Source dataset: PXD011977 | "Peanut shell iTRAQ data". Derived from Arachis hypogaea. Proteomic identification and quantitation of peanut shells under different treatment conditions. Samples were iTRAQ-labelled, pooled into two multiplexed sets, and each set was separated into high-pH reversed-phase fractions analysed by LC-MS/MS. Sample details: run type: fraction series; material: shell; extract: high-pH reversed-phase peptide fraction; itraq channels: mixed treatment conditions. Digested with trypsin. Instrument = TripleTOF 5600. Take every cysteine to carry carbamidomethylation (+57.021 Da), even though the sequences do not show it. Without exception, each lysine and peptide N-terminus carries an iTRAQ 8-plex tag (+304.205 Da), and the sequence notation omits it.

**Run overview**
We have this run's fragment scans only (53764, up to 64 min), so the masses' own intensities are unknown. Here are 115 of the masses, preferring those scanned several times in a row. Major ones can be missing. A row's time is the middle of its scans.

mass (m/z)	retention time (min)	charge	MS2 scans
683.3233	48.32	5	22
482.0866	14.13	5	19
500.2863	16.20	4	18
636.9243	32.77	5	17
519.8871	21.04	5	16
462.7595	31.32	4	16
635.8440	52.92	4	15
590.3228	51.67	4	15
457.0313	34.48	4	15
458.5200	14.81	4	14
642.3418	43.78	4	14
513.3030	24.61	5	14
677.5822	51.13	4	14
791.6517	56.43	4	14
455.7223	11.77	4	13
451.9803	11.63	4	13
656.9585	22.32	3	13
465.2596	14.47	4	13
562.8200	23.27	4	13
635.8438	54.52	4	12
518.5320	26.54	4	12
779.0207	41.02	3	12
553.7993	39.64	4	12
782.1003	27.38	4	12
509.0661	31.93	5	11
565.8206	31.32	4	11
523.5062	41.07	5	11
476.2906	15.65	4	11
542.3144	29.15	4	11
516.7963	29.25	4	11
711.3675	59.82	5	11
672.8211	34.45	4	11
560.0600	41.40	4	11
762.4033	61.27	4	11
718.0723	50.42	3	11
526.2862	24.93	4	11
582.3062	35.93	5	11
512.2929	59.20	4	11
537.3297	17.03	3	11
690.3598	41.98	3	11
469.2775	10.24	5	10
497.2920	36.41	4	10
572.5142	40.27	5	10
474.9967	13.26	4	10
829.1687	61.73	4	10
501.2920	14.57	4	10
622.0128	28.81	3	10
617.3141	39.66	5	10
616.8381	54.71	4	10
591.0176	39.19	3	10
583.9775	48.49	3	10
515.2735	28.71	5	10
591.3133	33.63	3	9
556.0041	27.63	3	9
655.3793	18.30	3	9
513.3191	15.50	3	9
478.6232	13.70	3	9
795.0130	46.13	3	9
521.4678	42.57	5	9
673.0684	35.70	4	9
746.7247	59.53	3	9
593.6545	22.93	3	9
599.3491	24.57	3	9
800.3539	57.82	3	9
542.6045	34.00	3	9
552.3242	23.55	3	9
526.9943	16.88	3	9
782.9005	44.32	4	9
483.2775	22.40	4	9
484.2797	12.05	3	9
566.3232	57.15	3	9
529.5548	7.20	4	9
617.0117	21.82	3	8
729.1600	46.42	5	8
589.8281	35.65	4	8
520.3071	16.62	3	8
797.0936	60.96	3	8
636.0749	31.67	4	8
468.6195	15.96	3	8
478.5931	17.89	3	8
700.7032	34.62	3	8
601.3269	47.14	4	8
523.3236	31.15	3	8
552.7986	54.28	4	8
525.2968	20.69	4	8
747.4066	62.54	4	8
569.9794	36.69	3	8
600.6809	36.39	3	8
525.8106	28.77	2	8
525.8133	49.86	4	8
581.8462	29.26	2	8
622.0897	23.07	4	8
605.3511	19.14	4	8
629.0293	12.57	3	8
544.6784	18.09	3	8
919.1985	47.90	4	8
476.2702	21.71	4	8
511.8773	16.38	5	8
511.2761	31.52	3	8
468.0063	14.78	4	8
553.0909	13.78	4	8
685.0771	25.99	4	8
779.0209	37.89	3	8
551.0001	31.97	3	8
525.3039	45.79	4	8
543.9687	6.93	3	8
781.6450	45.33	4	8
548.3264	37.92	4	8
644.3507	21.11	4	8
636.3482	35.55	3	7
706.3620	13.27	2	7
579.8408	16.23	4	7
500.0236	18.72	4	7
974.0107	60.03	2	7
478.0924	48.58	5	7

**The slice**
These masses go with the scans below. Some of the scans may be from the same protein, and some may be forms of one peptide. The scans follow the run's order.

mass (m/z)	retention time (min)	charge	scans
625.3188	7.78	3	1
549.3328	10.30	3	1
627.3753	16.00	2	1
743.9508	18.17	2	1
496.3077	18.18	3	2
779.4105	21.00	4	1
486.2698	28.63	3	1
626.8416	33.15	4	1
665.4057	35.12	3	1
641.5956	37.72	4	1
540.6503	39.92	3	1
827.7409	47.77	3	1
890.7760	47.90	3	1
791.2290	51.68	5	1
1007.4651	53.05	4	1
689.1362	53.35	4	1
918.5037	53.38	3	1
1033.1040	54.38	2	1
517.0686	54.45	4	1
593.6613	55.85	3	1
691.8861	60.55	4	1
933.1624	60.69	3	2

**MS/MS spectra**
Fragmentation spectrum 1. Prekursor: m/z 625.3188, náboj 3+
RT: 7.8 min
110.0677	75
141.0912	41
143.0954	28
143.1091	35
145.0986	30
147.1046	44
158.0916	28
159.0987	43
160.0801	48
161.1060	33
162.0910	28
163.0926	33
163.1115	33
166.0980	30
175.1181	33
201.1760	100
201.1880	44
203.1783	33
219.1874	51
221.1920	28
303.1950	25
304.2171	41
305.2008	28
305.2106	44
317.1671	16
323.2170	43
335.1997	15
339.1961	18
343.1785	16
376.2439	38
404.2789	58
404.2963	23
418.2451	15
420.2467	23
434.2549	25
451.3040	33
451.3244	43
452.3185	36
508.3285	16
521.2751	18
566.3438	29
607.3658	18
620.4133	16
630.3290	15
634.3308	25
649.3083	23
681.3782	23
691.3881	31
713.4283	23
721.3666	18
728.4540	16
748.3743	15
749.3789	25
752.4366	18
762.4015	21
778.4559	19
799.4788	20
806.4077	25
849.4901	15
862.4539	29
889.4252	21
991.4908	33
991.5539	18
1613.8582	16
Peptide: VTGEDGQMADDK - 90%
Protein: Ubiquitin-like protease family profile domain-containing protein (Ahy_A07g033395, A0A445C957)
Ion assignments: 305.2106 intact tag; 404.2789 b1; 451.3244 y1; 566.3438 y2; 681.3782 y3; 691.3881 b4; 806.4077 b5; 991.4908 b7

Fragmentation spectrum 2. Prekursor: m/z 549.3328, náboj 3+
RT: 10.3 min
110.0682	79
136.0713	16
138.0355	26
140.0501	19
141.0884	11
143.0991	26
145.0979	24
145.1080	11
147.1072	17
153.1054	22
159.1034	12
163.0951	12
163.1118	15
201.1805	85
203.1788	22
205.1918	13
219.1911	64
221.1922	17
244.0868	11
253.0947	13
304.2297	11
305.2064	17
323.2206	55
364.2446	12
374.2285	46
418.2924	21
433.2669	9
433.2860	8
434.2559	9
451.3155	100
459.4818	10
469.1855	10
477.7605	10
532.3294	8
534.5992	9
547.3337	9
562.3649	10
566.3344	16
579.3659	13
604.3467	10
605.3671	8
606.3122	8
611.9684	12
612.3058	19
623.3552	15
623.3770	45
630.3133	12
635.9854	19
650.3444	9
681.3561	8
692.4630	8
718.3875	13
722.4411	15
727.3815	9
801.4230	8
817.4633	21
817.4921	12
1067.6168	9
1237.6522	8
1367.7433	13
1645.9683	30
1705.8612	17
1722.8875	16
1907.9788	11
Peptide: IEGVNHLQK - 85%
Protein: NADH dehydrogenase [ubiquinone] 1 beta subcomplex subunit 10-B (Ahy_A05g023038, A0A445D291)
Ion assignments: 110.0682 imm(H); 418.2924 b1; 451.3155 y1; 477.7605 b6 2+; 547.3337 b2; 579.3659 y2; 604.3467 b3; 692.4630 y3; 817.4633 b5; 1067.6168 b7; 1645.9683 precursor

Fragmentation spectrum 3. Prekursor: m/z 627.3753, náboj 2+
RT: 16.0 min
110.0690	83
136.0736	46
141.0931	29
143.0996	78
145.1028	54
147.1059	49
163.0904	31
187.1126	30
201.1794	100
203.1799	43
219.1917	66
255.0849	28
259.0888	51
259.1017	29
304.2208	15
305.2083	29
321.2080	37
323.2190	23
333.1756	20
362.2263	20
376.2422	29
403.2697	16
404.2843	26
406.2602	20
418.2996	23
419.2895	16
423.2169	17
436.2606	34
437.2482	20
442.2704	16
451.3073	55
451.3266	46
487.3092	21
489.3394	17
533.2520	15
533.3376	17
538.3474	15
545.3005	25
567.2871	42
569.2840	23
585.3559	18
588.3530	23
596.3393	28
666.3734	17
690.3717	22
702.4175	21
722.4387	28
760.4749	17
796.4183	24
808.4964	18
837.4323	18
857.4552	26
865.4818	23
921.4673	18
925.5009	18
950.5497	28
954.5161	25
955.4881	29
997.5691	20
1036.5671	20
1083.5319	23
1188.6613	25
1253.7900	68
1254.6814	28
Peptide: unassigned

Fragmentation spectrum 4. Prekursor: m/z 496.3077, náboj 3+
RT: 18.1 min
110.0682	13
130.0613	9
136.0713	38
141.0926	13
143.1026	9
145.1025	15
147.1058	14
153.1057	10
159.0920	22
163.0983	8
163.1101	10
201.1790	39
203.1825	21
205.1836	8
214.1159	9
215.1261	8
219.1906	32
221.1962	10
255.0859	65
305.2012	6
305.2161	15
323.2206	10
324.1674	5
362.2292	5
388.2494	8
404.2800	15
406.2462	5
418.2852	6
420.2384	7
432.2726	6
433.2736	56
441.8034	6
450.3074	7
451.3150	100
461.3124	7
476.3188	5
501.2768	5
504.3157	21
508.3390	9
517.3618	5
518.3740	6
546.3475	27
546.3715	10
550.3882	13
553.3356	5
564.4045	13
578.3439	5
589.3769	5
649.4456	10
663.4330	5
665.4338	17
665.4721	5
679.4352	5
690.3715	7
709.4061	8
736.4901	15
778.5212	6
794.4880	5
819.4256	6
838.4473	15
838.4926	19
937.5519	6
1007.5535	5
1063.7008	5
Peptide: QLYEVVK - 99%
Protein: Alpha/beta hydrolase fold-3 domain-containing protein (Ahy_A05g022089, A0A445CZK4)
Ion assignments: 136.0713 imm(Y); 433.2736 b1; 451.3150 y1; 546.3475 b2; 550.3882 y2; 649.4456 y3; 709.4061 b3; 838.4473 b4

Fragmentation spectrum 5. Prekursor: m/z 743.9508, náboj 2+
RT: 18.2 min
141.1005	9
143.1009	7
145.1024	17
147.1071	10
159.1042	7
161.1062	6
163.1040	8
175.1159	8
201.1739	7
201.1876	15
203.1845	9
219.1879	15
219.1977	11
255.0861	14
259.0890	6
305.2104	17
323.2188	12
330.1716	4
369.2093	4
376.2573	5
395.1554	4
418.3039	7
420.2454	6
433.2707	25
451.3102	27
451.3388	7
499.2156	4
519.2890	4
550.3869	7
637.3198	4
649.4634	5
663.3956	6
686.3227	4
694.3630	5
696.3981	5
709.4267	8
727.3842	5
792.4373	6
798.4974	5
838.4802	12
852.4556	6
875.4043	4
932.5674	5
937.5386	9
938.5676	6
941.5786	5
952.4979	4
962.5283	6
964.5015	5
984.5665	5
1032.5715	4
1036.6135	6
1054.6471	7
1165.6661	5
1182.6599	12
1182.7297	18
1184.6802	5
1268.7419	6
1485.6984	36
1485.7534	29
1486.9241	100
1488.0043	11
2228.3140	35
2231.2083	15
The same neutral mass as scan 4, at another charge and at about the same time. Recurring here: scan 4's b1, y1 and y2.
Peptide: QLYEVVK - 90%
Protein: Alpha/beta hydrolase fold-3 domain-containing protein (Ahy_A05g022089, A0A445CZK4)
Ion assignments: 433.2707 b1; 451.3102 y1; 550.3869 y2; 649.4634 y3; 709.4267 b3; 838.4802 b4; 937.5386 b5; 941.5786 y5; 1036.6135 b6; 1054.6471 y6; 1486.9241 precursor

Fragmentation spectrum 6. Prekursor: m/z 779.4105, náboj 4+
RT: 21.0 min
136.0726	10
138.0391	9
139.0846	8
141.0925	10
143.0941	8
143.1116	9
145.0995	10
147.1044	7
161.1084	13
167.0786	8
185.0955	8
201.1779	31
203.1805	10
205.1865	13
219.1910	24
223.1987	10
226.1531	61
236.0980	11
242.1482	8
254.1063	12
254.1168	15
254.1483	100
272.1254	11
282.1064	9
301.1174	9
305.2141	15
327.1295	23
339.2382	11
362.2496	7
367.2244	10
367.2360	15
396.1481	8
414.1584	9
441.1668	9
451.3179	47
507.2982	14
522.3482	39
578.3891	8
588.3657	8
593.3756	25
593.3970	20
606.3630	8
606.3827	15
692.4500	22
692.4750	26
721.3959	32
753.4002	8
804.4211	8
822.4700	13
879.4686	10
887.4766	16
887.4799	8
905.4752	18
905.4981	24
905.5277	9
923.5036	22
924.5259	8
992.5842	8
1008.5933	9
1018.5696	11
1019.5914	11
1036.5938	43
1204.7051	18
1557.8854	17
Peptide: TTVDTTLPSSVSTTTNPNDSVVAAK - 90%
Protein: D-3-phosphoglycerate dehydrogenase (Ahy_B04g068939, A0A444ZB77)
Ion assignments: 242.1482 internal-VAA; 272.1254 internal-PSS; 305.2141 intact tag; 327.1295 internal-PND; 451.3179 y1; 507.2982 b2; 522.3482 y2; 578.3891 a3; 588.3657 b3-H2O; 593.3970 y3; 606.3827 b3; 692.4500 y4; 721.3959 b4; 905.4981 b6-H2O; 923.5036 b6; 1008.5933 a7; 1018.5696 b7-H2O; 1036.5938 b7; 1204.7051 y9

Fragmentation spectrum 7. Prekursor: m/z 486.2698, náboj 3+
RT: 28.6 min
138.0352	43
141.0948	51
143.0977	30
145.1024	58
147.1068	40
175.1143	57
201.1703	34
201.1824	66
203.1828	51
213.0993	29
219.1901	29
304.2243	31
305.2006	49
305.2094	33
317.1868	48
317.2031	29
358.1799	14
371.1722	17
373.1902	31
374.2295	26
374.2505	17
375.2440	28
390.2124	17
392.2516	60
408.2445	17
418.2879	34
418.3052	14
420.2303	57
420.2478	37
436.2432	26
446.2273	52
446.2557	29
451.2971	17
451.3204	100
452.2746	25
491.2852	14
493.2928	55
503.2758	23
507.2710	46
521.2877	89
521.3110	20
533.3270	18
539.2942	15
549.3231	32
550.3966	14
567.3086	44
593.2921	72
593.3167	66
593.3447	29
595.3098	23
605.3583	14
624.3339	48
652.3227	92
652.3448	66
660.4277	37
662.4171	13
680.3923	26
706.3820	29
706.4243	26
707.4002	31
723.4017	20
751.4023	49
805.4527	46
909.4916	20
Peptide: SEMVIFEAAR - 99%
Protein: Coatomer subunit gamma (Ahy_A03g016545, A0A445E3K4)
Ion assignments: 305.2094 intact tag; 392.2516 b1; 446.2273 y4; 493.2928 a2; 503.2758 b2-H2O; 521.2877 b2; 624.3339 a3; 652.3227 b3; 706.3820 y6; 723.4017 a4; 751.4023 b4; 805.4527 y7

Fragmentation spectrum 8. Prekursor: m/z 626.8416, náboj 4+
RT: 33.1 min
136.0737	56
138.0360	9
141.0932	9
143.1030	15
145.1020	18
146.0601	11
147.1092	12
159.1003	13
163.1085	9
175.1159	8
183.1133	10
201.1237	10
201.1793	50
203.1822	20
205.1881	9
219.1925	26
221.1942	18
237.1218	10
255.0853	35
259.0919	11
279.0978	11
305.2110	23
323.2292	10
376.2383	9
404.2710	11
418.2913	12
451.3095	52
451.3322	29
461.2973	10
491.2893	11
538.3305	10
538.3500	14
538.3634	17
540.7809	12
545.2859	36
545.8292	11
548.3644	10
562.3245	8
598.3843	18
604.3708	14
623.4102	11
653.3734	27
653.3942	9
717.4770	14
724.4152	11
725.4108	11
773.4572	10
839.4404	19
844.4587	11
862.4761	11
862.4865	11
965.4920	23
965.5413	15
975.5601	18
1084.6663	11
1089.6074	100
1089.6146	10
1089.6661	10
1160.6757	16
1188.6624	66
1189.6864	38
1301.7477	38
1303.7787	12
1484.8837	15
Peptide: none found

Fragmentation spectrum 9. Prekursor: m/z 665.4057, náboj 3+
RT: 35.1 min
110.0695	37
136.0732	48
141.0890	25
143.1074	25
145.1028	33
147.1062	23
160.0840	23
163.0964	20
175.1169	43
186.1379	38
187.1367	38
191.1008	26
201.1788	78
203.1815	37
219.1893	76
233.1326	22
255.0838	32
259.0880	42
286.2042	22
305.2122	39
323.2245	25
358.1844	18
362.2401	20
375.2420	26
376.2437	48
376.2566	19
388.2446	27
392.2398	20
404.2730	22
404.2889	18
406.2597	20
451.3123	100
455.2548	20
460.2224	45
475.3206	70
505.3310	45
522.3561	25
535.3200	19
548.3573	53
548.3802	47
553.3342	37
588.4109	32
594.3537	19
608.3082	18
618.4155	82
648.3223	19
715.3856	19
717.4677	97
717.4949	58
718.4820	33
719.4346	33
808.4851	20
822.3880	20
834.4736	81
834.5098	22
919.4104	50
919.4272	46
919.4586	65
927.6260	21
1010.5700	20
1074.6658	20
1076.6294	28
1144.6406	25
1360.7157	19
Peptide: SLIVPLM[Oxidation]LSATPK - 99%
Protein: Importin N-terminal domain-containing protein (Ahy_A06g027687, A0A445CPG8)
Ion assignments: 305.2122 intact tag; 392.2398 b1; 451.3123 y1; 505.3310 b2; 548.3802 y2; 618.4155 b3; 717.4677 b4; 927.6260 b6; 1074.6658 b7

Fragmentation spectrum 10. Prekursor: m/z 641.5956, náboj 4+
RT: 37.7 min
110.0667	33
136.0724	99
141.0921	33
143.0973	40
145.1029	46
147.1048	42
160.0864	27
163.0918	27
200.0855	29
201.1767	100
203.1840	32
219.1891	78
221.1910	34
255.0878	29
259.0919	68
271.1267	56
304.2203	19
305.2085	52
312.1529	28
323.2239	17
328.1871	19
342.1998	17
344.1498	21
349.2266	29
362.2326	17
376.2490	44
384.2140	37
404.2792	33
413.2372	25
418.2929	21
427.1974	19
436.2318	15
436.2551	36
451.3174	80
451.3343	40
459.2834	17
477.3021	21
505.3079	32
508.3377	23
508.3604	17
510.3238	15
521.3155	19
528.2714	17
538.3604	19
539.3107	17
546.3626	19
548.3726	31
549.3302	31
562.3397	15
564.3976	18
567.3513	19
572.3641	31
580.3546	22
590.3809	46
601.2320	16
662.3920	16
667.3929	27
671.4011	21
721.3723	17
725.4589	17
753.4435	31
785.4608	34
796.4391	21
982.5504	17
Peptide: ATLYLNTLGGDGSVVETDK selected as M+2 - 50%; alternatively ATLYLN[Deamidated]TLGGDGSVVETDK selected as M+1 - 40%
The extra dalton could be deamidation or an isotope peak.
Protein: Coatomer subunit gamma (Ahy_A03g016545, A0A445E3K4)
Ion assignments for the leading candidate: 376.2490 b1; 451.3174 y1; 459.2834 b2-H2O; 477.3021 b2; 590.3809 b3; 667.3929 y3; 753.4435 b4; 796.4391 y4

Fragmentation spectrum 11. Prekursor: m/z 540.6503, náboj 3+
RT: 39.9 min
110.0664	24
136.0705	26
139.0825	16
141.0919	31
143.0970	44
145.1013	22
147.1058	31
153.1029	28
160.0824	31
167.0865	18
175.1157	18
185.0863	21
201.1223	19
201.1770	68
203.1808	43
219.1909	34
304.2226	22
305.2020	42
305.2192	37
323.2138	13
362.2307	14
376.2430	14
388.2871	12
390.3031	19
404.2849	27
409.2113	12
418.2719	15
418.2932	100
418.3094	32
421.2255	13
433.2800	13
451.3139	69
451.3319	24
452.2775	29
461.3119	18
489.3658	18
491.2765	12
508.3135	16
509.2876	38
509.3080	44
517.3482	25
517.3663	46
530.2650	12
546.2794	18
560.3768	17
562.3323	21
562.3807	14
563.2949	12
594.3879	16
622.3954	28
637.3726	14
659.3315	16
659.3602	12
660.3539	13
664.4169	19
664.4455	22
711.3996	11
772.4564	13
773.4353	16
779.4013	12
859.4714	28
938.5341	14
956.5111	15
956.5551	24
Peptide: LVFPSLIQENR - 50%
Protein: phosphoribosylanthranilate isomerase (Ahy_B10g102586, A0A444X2D7), if the peptide is right
Ion assignments: 175.1157 y1; 390.3031 a1; 418.2932 b1; 421.2255 y7-H2O 2+; 489.3658 a2; 517.3663 b2; 659.3602 y5; 664.4455 b3; 859.4714 y7; 956.5111 y8

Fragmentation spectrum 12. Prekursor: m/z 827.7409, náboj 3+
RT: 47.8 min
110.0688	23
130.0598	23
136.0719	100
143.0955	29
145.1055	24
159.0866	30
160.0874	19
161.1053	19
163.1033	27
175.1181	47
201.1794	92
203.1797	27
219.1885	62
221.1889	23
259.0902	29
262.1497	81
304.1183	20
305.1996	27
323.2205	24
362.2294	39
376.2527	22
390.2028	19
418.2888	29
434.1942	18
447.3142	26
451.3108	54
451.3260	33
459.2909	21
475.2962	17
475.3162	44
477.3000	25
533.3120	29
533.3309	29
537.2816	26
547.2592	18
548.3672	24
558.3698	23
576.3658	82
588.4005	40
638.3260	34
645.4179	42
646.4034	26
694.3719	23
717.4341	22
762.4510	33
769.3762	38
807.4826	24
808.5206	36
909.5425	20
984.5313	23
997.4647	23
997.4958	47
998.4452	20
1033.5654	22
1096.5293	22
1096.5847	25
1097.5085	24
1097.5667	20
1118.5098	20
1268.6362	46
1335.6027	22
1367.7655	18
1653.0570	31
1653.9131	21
Peptide: ATVWVDGISYTSQMTFSQR - 99%
Protein: DRBM domain-containing protein (Ahy_B03g063009, A0A444ZVY1)
Ion assignments: 175.1181 y1; 376.2527 b1; 390.2028 y3; 459.2909 b2-H2O; 477.3000 b2; 537.2816 y4; 548.3672 a3; 576.3658 b3; 638.3260 y5; 762.4510 b4; 769.3762 y6; 1033.5654 b7; 1335.6027 y11

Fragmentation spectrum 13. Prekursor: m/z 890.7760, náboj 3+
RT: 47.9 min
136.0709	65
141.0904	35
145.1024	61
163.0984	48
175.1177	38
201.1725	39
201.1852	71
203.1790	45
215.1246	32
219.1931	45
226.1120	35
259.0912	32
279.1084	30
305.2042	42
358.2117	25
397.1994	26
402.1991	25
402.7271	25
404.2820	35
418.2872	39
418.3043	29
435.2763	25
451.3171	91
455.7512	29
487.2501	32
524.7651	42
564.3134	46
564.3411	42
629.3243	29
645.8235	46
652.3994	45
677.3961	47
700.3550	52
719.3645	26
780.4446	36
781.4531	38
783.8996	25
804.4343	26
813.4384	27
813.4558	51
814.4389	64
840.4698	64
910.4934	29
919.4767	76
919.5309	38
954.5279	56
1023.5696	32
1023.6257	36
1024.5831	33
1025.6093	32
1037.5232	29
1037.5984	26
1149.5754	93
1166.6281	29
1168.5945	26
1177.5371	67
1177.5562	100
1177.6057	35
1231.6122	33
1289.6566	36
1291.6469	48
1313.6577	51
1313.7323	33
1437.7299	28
Peptide: LRDDDEELFEM[Oxidation]NYIEFIR selected as M+3 - 70%; alternatively LRDDDEELFEM[Oxidation]N[Deamidated]YIEFIR selected as M+2 - 25%
The extra dalton could be deamidation or an isotope peak.
Protein: Importin N-terminal domain-containing protein (Ahy_A06g027687, A0A445CPG8)
Ion assignments for the leading candidate: 175.1177 y1; 402.7271 b4 2+; 418.3043 b1; 435.2763 y3; 524.7651 b6 2+; 564.3134 y4; 645.8235 b8 2+; 677.3961 y5; 719.3645 b9 2+; 840.4698 y6; 919.4767 b5; 1149.5754 a7; 1177.5562 b7; 1313.6577 y10-CH4SO; 1437.7299 b9

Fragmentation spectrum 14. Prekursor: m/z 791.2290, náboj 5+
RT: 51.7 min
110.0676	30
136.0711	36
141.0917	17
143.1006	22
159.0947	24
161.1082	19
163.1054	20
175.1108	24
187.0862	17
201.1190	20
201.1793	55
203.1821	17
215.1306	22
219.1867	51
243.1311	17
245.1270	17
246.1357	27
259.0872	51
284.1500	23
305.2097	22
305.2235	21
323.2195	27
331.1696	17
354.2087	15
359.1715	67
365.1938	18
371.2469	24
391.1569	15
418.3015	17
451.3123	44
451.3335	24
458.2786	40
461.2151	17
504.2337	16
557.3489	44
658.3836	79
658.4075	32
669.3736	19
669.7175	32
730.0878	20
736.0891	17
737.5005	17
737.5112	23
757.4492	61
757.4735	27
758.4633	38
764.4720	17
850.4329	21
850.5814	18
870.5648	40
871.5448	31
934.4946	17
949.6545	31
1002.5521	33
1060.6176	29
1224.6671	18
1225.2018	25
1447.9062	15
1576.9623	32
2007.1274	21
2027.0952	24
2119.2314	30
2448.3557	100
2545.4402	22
Peptide: KLVLSSPNEYHEISLEPFNFELVTVSPVR - 99%
Protein: galactinol--sucrose galactosyltransferase (Ahy_A05g023467, A0A445D3G5)
Ion assignments: 305.2097 intact tag; 354.2087 y3-NH3; 359.1715 internal-PFN; 371.2469 y3; 458.2786 y4; 557.3489 y5; 658.3836 y6; 669.3736 b12 3+; 736.0891 b14 3+; 737.5112 b1; 757.4492 y7; 850.5814 b2; 949.6545 b3; 1224.6671 b16 2+; 1447.9062 b8; 1576.9623 b9; 2119.2314 b13; 2448.3557 b16; 2545.4402 b17

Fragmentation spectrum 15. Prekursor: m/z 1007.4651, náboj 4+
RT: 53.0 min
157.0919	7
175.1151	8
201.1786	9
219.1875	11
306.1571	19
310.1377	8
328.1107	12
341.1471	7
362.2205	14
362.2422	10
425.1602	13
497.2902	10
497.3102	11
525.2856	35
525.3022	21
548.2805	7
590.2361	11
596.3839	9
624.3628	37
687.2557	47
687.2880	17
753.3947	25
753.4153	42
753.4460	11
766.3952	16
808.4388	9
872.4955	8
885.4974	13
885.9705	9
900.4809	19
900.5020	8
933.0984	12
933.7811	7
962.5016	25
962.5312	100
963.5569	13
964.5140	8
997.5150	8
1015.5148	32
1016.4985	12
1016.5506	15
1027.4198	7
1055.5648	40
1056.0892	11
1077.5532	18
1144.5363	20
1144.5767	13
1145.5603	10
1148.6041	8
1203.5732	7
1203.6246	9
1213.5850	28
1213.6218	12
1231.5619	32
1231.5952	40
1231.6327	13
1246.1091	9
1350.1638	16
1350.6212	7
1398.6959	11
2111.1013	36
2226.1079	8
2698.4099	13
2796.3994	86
Peptide: GYVEFDESPPDDFDPENPYKDPVAFLEMR - 99%
Protein: NADH dehydrogenase [ubiquinone] 1 beta subcomplex subunit 10-B (Ahy_A05g023038, A0A445D291)
Ion assignments: 306.1571 y2; 341.1471 internal-PEN; 362.2422 b1; 497.3102 a2; 525.3022 b2; 548.2805 y4; 596.3839 a3; 624.3628 b3; 753.4153 b4; 766.3952 y6; 872.4955 a5; 885.4974 y12 2+; 900.4809 b5; 962.5016 y8; 997.5150 b6-H2O; 1015.5148 b6; 1055.5648 y15 2+; 1077.5532 y9; 1144.5363 b7; 1213.5850 b8-H2O; 1231.5619 b8; 1350.1638 y20 2+; 1398.6959 y21 2+; 2796.3994 y21

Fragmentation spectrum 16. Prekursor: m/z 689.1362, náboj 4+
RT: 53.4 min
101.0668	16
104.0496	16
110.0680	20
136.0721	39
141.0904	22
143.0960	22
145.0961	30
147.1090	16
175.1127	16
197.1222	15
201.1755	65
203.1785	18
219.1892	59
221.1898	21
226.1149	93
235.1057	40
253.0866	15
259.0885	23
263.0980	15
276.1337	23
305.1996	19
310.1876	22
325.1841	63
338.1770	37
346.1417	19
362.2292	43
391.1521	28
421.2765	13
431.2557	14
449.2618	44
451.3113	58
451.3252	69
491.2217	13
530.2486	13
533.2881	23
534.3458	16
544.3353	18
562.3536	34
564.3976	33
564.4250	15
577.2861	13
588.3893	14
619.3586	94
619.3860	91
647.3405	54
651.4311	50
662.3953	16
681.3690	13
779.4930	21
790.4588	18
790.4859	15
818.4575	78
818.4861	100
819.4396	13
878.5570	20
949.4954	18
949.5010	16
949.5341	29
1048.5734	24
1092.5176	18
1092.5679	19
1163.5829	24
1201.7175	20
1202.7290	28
Peptide: GSLGAQMVDFQLPQVVQSLK - 99%
Protein: V-type proton ATPase subunit H (Ahy_B01g052559, A0A445APS4)
Ion assignments: 104.0496 imm(M); 325.1841 internal-PQV; 346.1417 internal-MVD; 362.2292 b1; 421.2765 a2; 431.2557 b2-H2O; 449.2618 b2; 451.3113 y1; 534.3458 a3; 544.3353 b3-H2O; 562.3536 b3; 564.3976 y2; 619.3586 b4; 651.4311 y3; 779.4930 y4; 818.4575 b6; 878.5570 y5; 949.5010 b7; 1048.5734 b8; 1163.5829 b9; 1202.7290 y8

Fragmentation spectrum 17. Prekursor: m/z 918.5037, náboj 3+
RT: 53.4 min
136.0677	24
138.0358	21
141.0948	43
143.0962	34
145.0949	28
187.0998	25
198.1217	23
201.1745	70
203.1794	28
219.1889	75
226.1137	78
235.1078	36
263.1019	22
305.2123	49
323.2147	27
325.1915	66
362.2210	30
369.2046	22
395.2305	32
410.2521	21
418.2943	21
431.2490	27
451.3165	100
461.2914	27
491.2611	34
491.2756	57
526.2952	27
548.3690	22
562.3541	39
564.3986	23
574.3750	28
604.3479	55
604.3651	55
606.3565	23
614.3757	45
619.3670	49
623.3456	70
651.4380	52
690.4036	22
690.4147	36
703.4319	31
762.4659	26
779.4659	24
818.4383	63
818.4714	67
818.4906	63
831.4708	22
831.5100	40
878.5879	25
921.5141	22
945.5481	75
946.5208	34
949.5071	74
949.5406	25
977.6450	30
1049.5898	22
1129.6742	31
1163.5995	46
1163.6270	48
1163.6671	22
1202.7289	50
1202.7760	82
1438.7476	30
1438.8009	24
Same neutral mass as scan 16, at another charge and at about the same time. Shared peaks include that scan's b4, b6, b7, b9, y1, y2, y3 and y8.
Peptide: GSLGAQMVDFQLPQVVQSLK - 99%
Protein: V-type proton ATPase subunit H (Ahy_B01g052559, A0A445APS4)
Ion assignments: 305.2123 intact tag; 431.2490 b2-H2O; 451.3165 y1; 562.3541 b3; 564.3986 y2; 619.3670 b4; 651.4380 y3; 690.4036 b5; 762.4659 y4-NH3; 818.4714 b6; 921.5141 a7; 949.5071 b7; 977.6450 y6; 1163.5995 b9; 1202.7289 y8; 1438.7476 b11

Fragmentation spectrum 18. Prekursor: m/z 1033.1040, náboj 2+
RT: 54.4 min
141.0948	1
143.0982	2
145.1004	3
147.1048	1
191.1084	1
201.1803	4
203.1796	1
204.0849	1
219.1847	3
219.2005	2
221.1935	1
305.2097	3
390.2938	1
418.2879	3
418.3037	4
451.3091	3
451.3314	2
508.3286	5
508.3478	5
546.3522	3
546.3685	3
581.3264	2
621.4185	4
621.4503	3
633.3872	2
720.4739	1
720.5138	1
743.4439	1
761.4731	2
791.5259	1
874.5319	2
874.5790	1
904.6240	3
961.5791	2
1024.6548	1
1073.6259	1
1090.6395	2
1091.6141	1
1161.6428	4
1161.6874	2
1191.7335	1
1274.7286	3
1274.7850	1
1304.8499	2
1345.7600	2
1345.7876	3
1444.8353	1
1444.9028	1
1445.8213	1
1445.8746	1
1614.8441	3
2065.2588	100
Peptide: IQSQLSEALAVIGK - 99%
Protein: Importin N-terminal domain-containing protein (Ahy_A06g027687, A0A445CPG8)
Ion assignments: 418.3037 b1; 508.3478 y2; 546.3522 b2; 621.4185 y3; 633.3872 b3; 743.4439 b4-H2O; 791.5259 y5; 874.5319 b5; 904.6240 y6; 961.5791 b6; 1161.6428 b8; 1191.7335 y9; 1274.7286 b9; 1345.7600 b10; 1444.8353 b11; 2065.2588 precursor

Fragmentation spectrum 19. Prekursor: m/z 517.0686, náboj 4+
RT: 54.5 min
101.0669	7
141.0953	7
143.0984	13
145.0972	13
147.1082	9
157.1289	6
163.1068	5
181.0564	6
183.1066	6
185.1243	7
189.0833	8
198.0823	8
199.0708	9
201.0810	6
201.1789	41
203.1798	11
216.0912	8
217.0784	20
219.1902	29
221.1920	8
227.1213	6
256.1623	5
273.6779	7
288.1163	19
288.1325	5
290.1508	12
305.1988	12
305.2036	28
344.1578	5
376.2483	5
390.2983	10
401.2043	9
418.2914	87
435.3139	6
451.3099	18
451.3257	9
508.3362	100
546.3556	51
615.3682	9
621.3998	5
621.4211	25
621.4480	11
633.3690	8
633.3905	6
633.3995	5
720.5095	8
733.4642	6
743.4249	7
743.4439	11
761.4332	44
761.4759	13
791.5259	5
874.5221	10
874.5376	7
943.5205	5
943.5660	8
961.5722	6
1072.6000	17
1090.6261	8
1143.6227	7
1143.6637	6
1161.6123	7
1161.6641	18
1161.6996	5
The same neutral mass as scan 18, at another charge and at about the same time. Shared peaks include scan 18's b2, b3, b5, b6, b8, y2, y3 and y5.
Peptide: IQSQLSEALAVIGK - 99%
Protein: Importin N-terminal domain-containing protein (Ahy_A06g027687, A0A445CPG8)
Ion assignments: 344.1578 internal-QSQ; 390.2983 a1; 401.2043 internal-LSEA; 418.2914 b1; 451.3257 y1; 508.3362 y2; 546.3556 b2; 615.3682 b3-H2O; 621.4211 y3; 633.3905 b3; 743.4439 b4-H2O; 761.4332 b4; 791.5259 y5; 874.5376 b5; 943.5660 b6-H2O; 961.5722 b6; 1072.6000 b7-H2O; 1090.6261 b7; 1143.6227 b8-H2O; 1161.6641 b8

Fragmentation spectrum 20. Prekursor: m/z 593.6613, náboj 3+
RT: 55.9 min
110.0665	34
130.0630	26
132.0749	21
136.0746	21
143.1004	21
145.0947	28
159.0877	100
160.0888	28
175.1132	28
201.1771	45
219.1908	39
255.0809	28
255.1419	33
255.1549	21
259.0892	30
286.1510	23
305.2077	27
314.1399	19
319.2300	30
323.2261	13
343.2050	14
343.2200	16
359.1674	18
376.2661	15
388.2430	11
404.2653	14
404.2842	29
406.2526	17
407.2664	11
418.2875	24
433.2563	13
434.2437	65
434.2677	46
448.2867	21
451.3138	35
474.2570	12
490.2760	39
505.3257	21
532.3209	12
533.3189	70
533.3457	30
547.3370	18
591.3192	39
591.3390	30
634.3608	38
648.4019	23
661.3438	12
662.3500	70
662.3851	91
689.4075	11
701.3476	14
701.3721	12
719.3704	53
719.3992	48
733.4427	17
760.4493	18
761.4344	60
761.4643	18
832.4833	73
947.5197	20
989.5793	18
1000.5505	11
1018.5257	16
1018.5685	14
Peptide: EVEVWLQTFAPR - 99%
Protein: Auxin-binding protein (Ahy_A02g006045, A0A445E978)
Ion assignments: 255.1419 y2-NH3; 343.2050 y3; 406.2526 a1; 490.2760 y4; 505.3257 a2; 533.3189 b2; 591.3192 y5; 634.3608 a3; 662.3500 b3; 701.3721 y6-H2O; 719.3704 y6; 761.4344 b4; 832.4833 y7; 947.5197 b5; 1000.5505 y8-H2O; 1018.5257 y8

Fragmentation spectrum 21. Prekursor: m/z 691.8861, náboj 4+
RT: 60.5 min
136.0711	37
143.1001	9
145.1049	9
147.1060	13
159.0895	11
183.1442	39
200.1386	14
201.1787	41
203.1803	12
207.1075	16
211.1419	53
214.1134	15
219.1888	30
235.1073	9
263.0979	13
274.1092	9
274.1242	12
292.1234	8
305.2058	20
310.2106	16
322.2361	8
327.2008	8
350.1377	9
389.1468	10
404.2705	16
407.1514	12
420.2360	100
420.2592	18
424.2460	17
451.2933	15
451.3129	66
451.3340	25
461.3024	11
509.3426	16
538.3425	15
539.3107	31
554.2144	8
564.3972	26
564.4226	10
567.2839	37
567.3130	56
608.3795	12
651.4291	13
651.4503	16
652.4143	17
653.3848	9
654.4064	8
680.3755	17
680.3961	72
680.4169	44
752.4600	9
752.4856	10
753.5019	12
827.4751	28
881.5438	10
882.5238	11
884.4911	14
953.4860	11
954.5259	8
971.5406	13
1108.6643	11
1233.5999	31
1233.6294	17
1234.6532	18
Peptide: DFLFGSFDIPLVNLETSLK selected as M+1 - 95%; alternatively DFLFGSFDIPLVN[Deamidated]LETSLK - 5%
The extra dalton could be deamidation or an isotope peak.
Protein: Coatomer subunit gamma (Ahy_A03g016545, A0A445E3K4)
Ion assignments for the leading candidate: 350.1377 internal-SFD; 420.2360 b1; 451.3129 y1; 539.3107 a2; 564.3972 y2; 567.3130 b2; 651.4291 y3; 680.3961 b3; 752.4856 y4; 827.4751 b4; 884.4911 b5; 953.4860 b6-H2O; 1108.6643 y7; 1233.5999 b8

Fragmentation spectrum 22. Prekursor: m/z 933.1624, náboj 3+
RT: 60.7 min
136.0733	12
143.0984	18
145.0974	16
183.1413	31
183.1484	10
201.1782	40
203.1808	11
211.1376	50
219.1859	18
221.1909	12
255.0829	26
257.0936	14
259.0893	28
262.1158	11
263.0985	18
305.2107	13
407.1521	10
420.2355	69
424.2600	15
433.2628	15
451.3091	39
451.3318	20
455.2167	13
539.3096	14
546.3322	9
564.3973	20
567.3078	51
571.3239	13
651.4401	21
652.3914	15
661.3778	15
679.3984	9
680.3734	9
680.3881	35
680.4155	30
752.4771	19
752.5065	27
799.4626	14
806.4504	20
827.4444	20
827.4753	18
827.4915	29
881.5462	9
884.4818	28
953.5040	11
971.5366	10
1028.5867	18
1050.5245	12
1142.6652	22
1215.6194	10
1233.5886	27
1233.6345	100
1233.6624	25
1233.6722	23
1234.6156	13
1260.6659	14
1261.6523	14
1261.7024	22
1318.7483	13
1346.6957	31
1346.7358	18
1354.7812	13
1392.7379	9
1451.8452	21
Peptide: DFLFGSFDIPLVNFETSLK - 99%
Protein: Coatomer subunit gamma (Ahy_A03g016545, A0A445E3K4)
Ion assignments: 305.2107 intact tag; 407.1521 internal-GSFD; 420.2355 b1; 451.3091 y1; 539.3096 a2; 564.3973 y2; 567.3078 b2; 571.3239 internal-PLVNF; 651.4401 y3; 652.3914 a3; 680.3881 b3; 752.4771 y4; 799.4626 a4; 827.4753 b4; 884.4818 b5; 953.5040 b6-H2O; 1028.5867 y6; 1215.6194 b8-H2O; 1233.5886 b8; 1346.6957 b9; 1354.7812 y9; 1451.8452 y10

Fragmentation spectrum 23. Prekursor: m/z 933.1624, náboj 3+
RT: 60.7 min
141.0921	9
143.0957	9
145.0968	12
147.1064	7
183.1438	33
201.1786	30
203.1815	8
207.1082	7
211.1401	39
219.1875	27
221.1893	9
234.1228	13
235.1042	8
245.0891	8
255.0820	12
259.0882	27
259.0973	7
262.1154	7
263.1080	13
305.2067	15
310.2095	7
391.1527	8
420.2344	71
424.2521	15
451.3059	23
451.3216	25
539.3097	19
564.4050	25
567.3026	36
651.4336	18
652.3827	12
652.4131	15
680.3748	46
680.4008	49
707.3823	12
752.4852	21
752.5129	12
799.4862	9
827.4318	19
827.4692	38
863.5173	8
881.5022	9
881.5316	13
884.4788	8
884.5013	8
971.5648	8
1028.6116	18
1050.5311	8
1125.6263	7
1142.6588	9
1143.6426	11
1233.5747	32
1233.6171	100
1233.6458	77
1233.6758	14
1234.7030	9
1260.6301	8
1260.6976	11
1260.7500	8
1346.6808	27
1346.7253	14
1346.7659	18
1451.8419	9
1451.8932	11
The same precursor as scan 22 and at about the same time. Shared peaks include scan 22's b3, b4, b5, b9, y2, y3, y4 and y10.
Peptide: DFLFGSFDIPLVNFETSLK - 99%
Protein: Coatomer subunit gamma (Ahy_A03g016545, A0A445E3K4)
Ion assignments: 420.2344 b1; 451.3216 y1; 539.3097 a2; 564.4050 y2; 567.3026 b2; 651.4336 y3; 680.4008 b3; 752.4852 y4; 827.4692 b4; 863.5173 y5-H2O; 881.5316 y5; 884.4788 b5; 1028.6116 y6; 1125.6263 y7-NH3; 1233.6171 b8; 1346.6808 b9; 1451.8419 y10

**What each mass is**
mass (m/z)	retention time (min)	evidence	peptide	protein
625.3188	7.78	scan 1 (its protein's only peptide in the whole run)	VTGEDGQMADDK	Ubiquitin-like protease family profile domain-containing protein (A0A445C957) (rests on one peptide)
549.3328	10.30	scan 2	IEGVNHLQK	NADH dehydrogenase [ubiquinone] 1 beta subcomplex subunit 10-B (A0A445D291)
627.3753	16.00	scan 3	not assigned	-
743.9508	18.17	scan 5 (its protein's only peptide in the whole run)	QLYEVVK	Alpha/beta hydrolase fold-3 domain-containing protein (A0A445CZK4) (rests on one peptide)
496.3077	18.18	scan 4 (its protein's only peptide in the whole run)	QLYEVVK	Alpha/beta hydrolase fold-3 domain-containing protein (A0A445CZK4) (rests on one peptide)
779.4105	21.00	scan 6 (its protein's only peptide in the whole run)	TTVDTTLPSSVSTTTNPNDSVVAAK	D-3-phosphoglycerate dehydrogenase (A0A444ZB77) (rests on one peptide)
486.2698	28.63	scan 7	SEMVIFEAAR	Coatomer subunit gamma (A0A445E3K4)
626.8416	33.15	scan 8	not assigned	-
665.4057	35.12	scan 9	SLIVPLM[Oxidation]LSATPK	Importin N-terminal domain-containing protein (A0A445CPG8)
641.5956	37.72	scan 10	ATLYLNTLGGDGSVVETDK selected as M+2 (uncertain)	Coatomer subunit gamma (A0A445E3K4)
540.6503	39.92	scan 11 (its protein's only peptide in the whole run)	LVFPSLIQENR (uncertain)	phosphoribosylanthranilate isomerase (A0A444X2D7), if the peptide is right (rests on one peptide)
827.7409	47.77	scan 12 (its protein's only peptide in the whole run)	ATVWVDGISYTSQMTFSQR	DRBM domain-containing protein (A0A444ZVY1) (rests on one peptide)
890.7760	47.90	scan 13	LRDDDEELFEM[Oxidation]NYIEFIR selected as M+3 (uncertain)	Importin N-terminal domain-containing protein (A0A445CPG8)
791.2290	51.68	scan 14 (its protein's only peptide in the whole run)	KLVLSSPNEYHEISLEPFNFELVTVSPVR	galactinol--sucrose galactosyltransferase (A0A445D3G5) (rests on one peptide)
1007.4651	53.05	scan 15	GYVEFDESPPDDFDPENPYKDPVAFLEMR	NADH dehydrogenase [ubiquinone] 1 beta subcomplex subunit 10-B (A0A445D291)
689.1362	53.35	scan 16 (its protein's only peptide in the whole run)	GSLGAQMVDFQLPQVVQSLK	V-type proton ATPase subunit H (A0A445APS4) (rests on one peptide)
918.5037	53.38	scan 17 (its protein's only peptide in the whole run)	GSLGAQMVDFQLPQVVQSLK	V-type proton ATPase subunit H (A0A445APS4) (rests on one peptide)
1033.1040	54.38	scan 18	IQSQLSEALAVIGK	Importin N-terminal domain-containing protein (A0A445CPG8)
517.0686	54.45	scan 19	IQSQLSEALAVIGK	Importin N-terminal domain-containing protein (A0A445CPG8)
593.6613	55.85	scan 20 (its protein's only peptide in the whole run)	EVEVWLQTFAPR	Auxin-binding protein (A0A445E978) (rests on one peptide)
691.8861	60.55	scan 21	DFLFGSFDIPLVNLETSLK selected as M+1	Coatomer subunit gamma (A0A445E3K4)
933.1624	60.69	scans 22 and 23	DFLFGSFDIPLVNFETSLK	Coatomer subunit gamma (A0A445E3K4)

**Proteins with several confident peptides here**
- Scans 2 and 15: 2 peptides of NADH dehydrogenase [ubiquinone] 1 beta subcomplex subunit 10-B (Ahy_A05g023038, A0A445D291). These scans cover residues 6-34 and 61-69 of its 106 residues.
- Scans 7, 10, 21, 22 and 23: 4 peptides of Coatomer subunit gamma (Ahy_A03g016545, A0A445E3K4). These scans cover residues 268-277, 533-551, 555-573 and 1436-1454 of its 1768 residues.
- Scans 9, 13, 18 and 19: 3 peptides of Importin N-terminal domain-containing protein (Ahy_A06g027687, A0A445CPG8). These scans cover residues 101-127 and 367-384 of its 977 residues.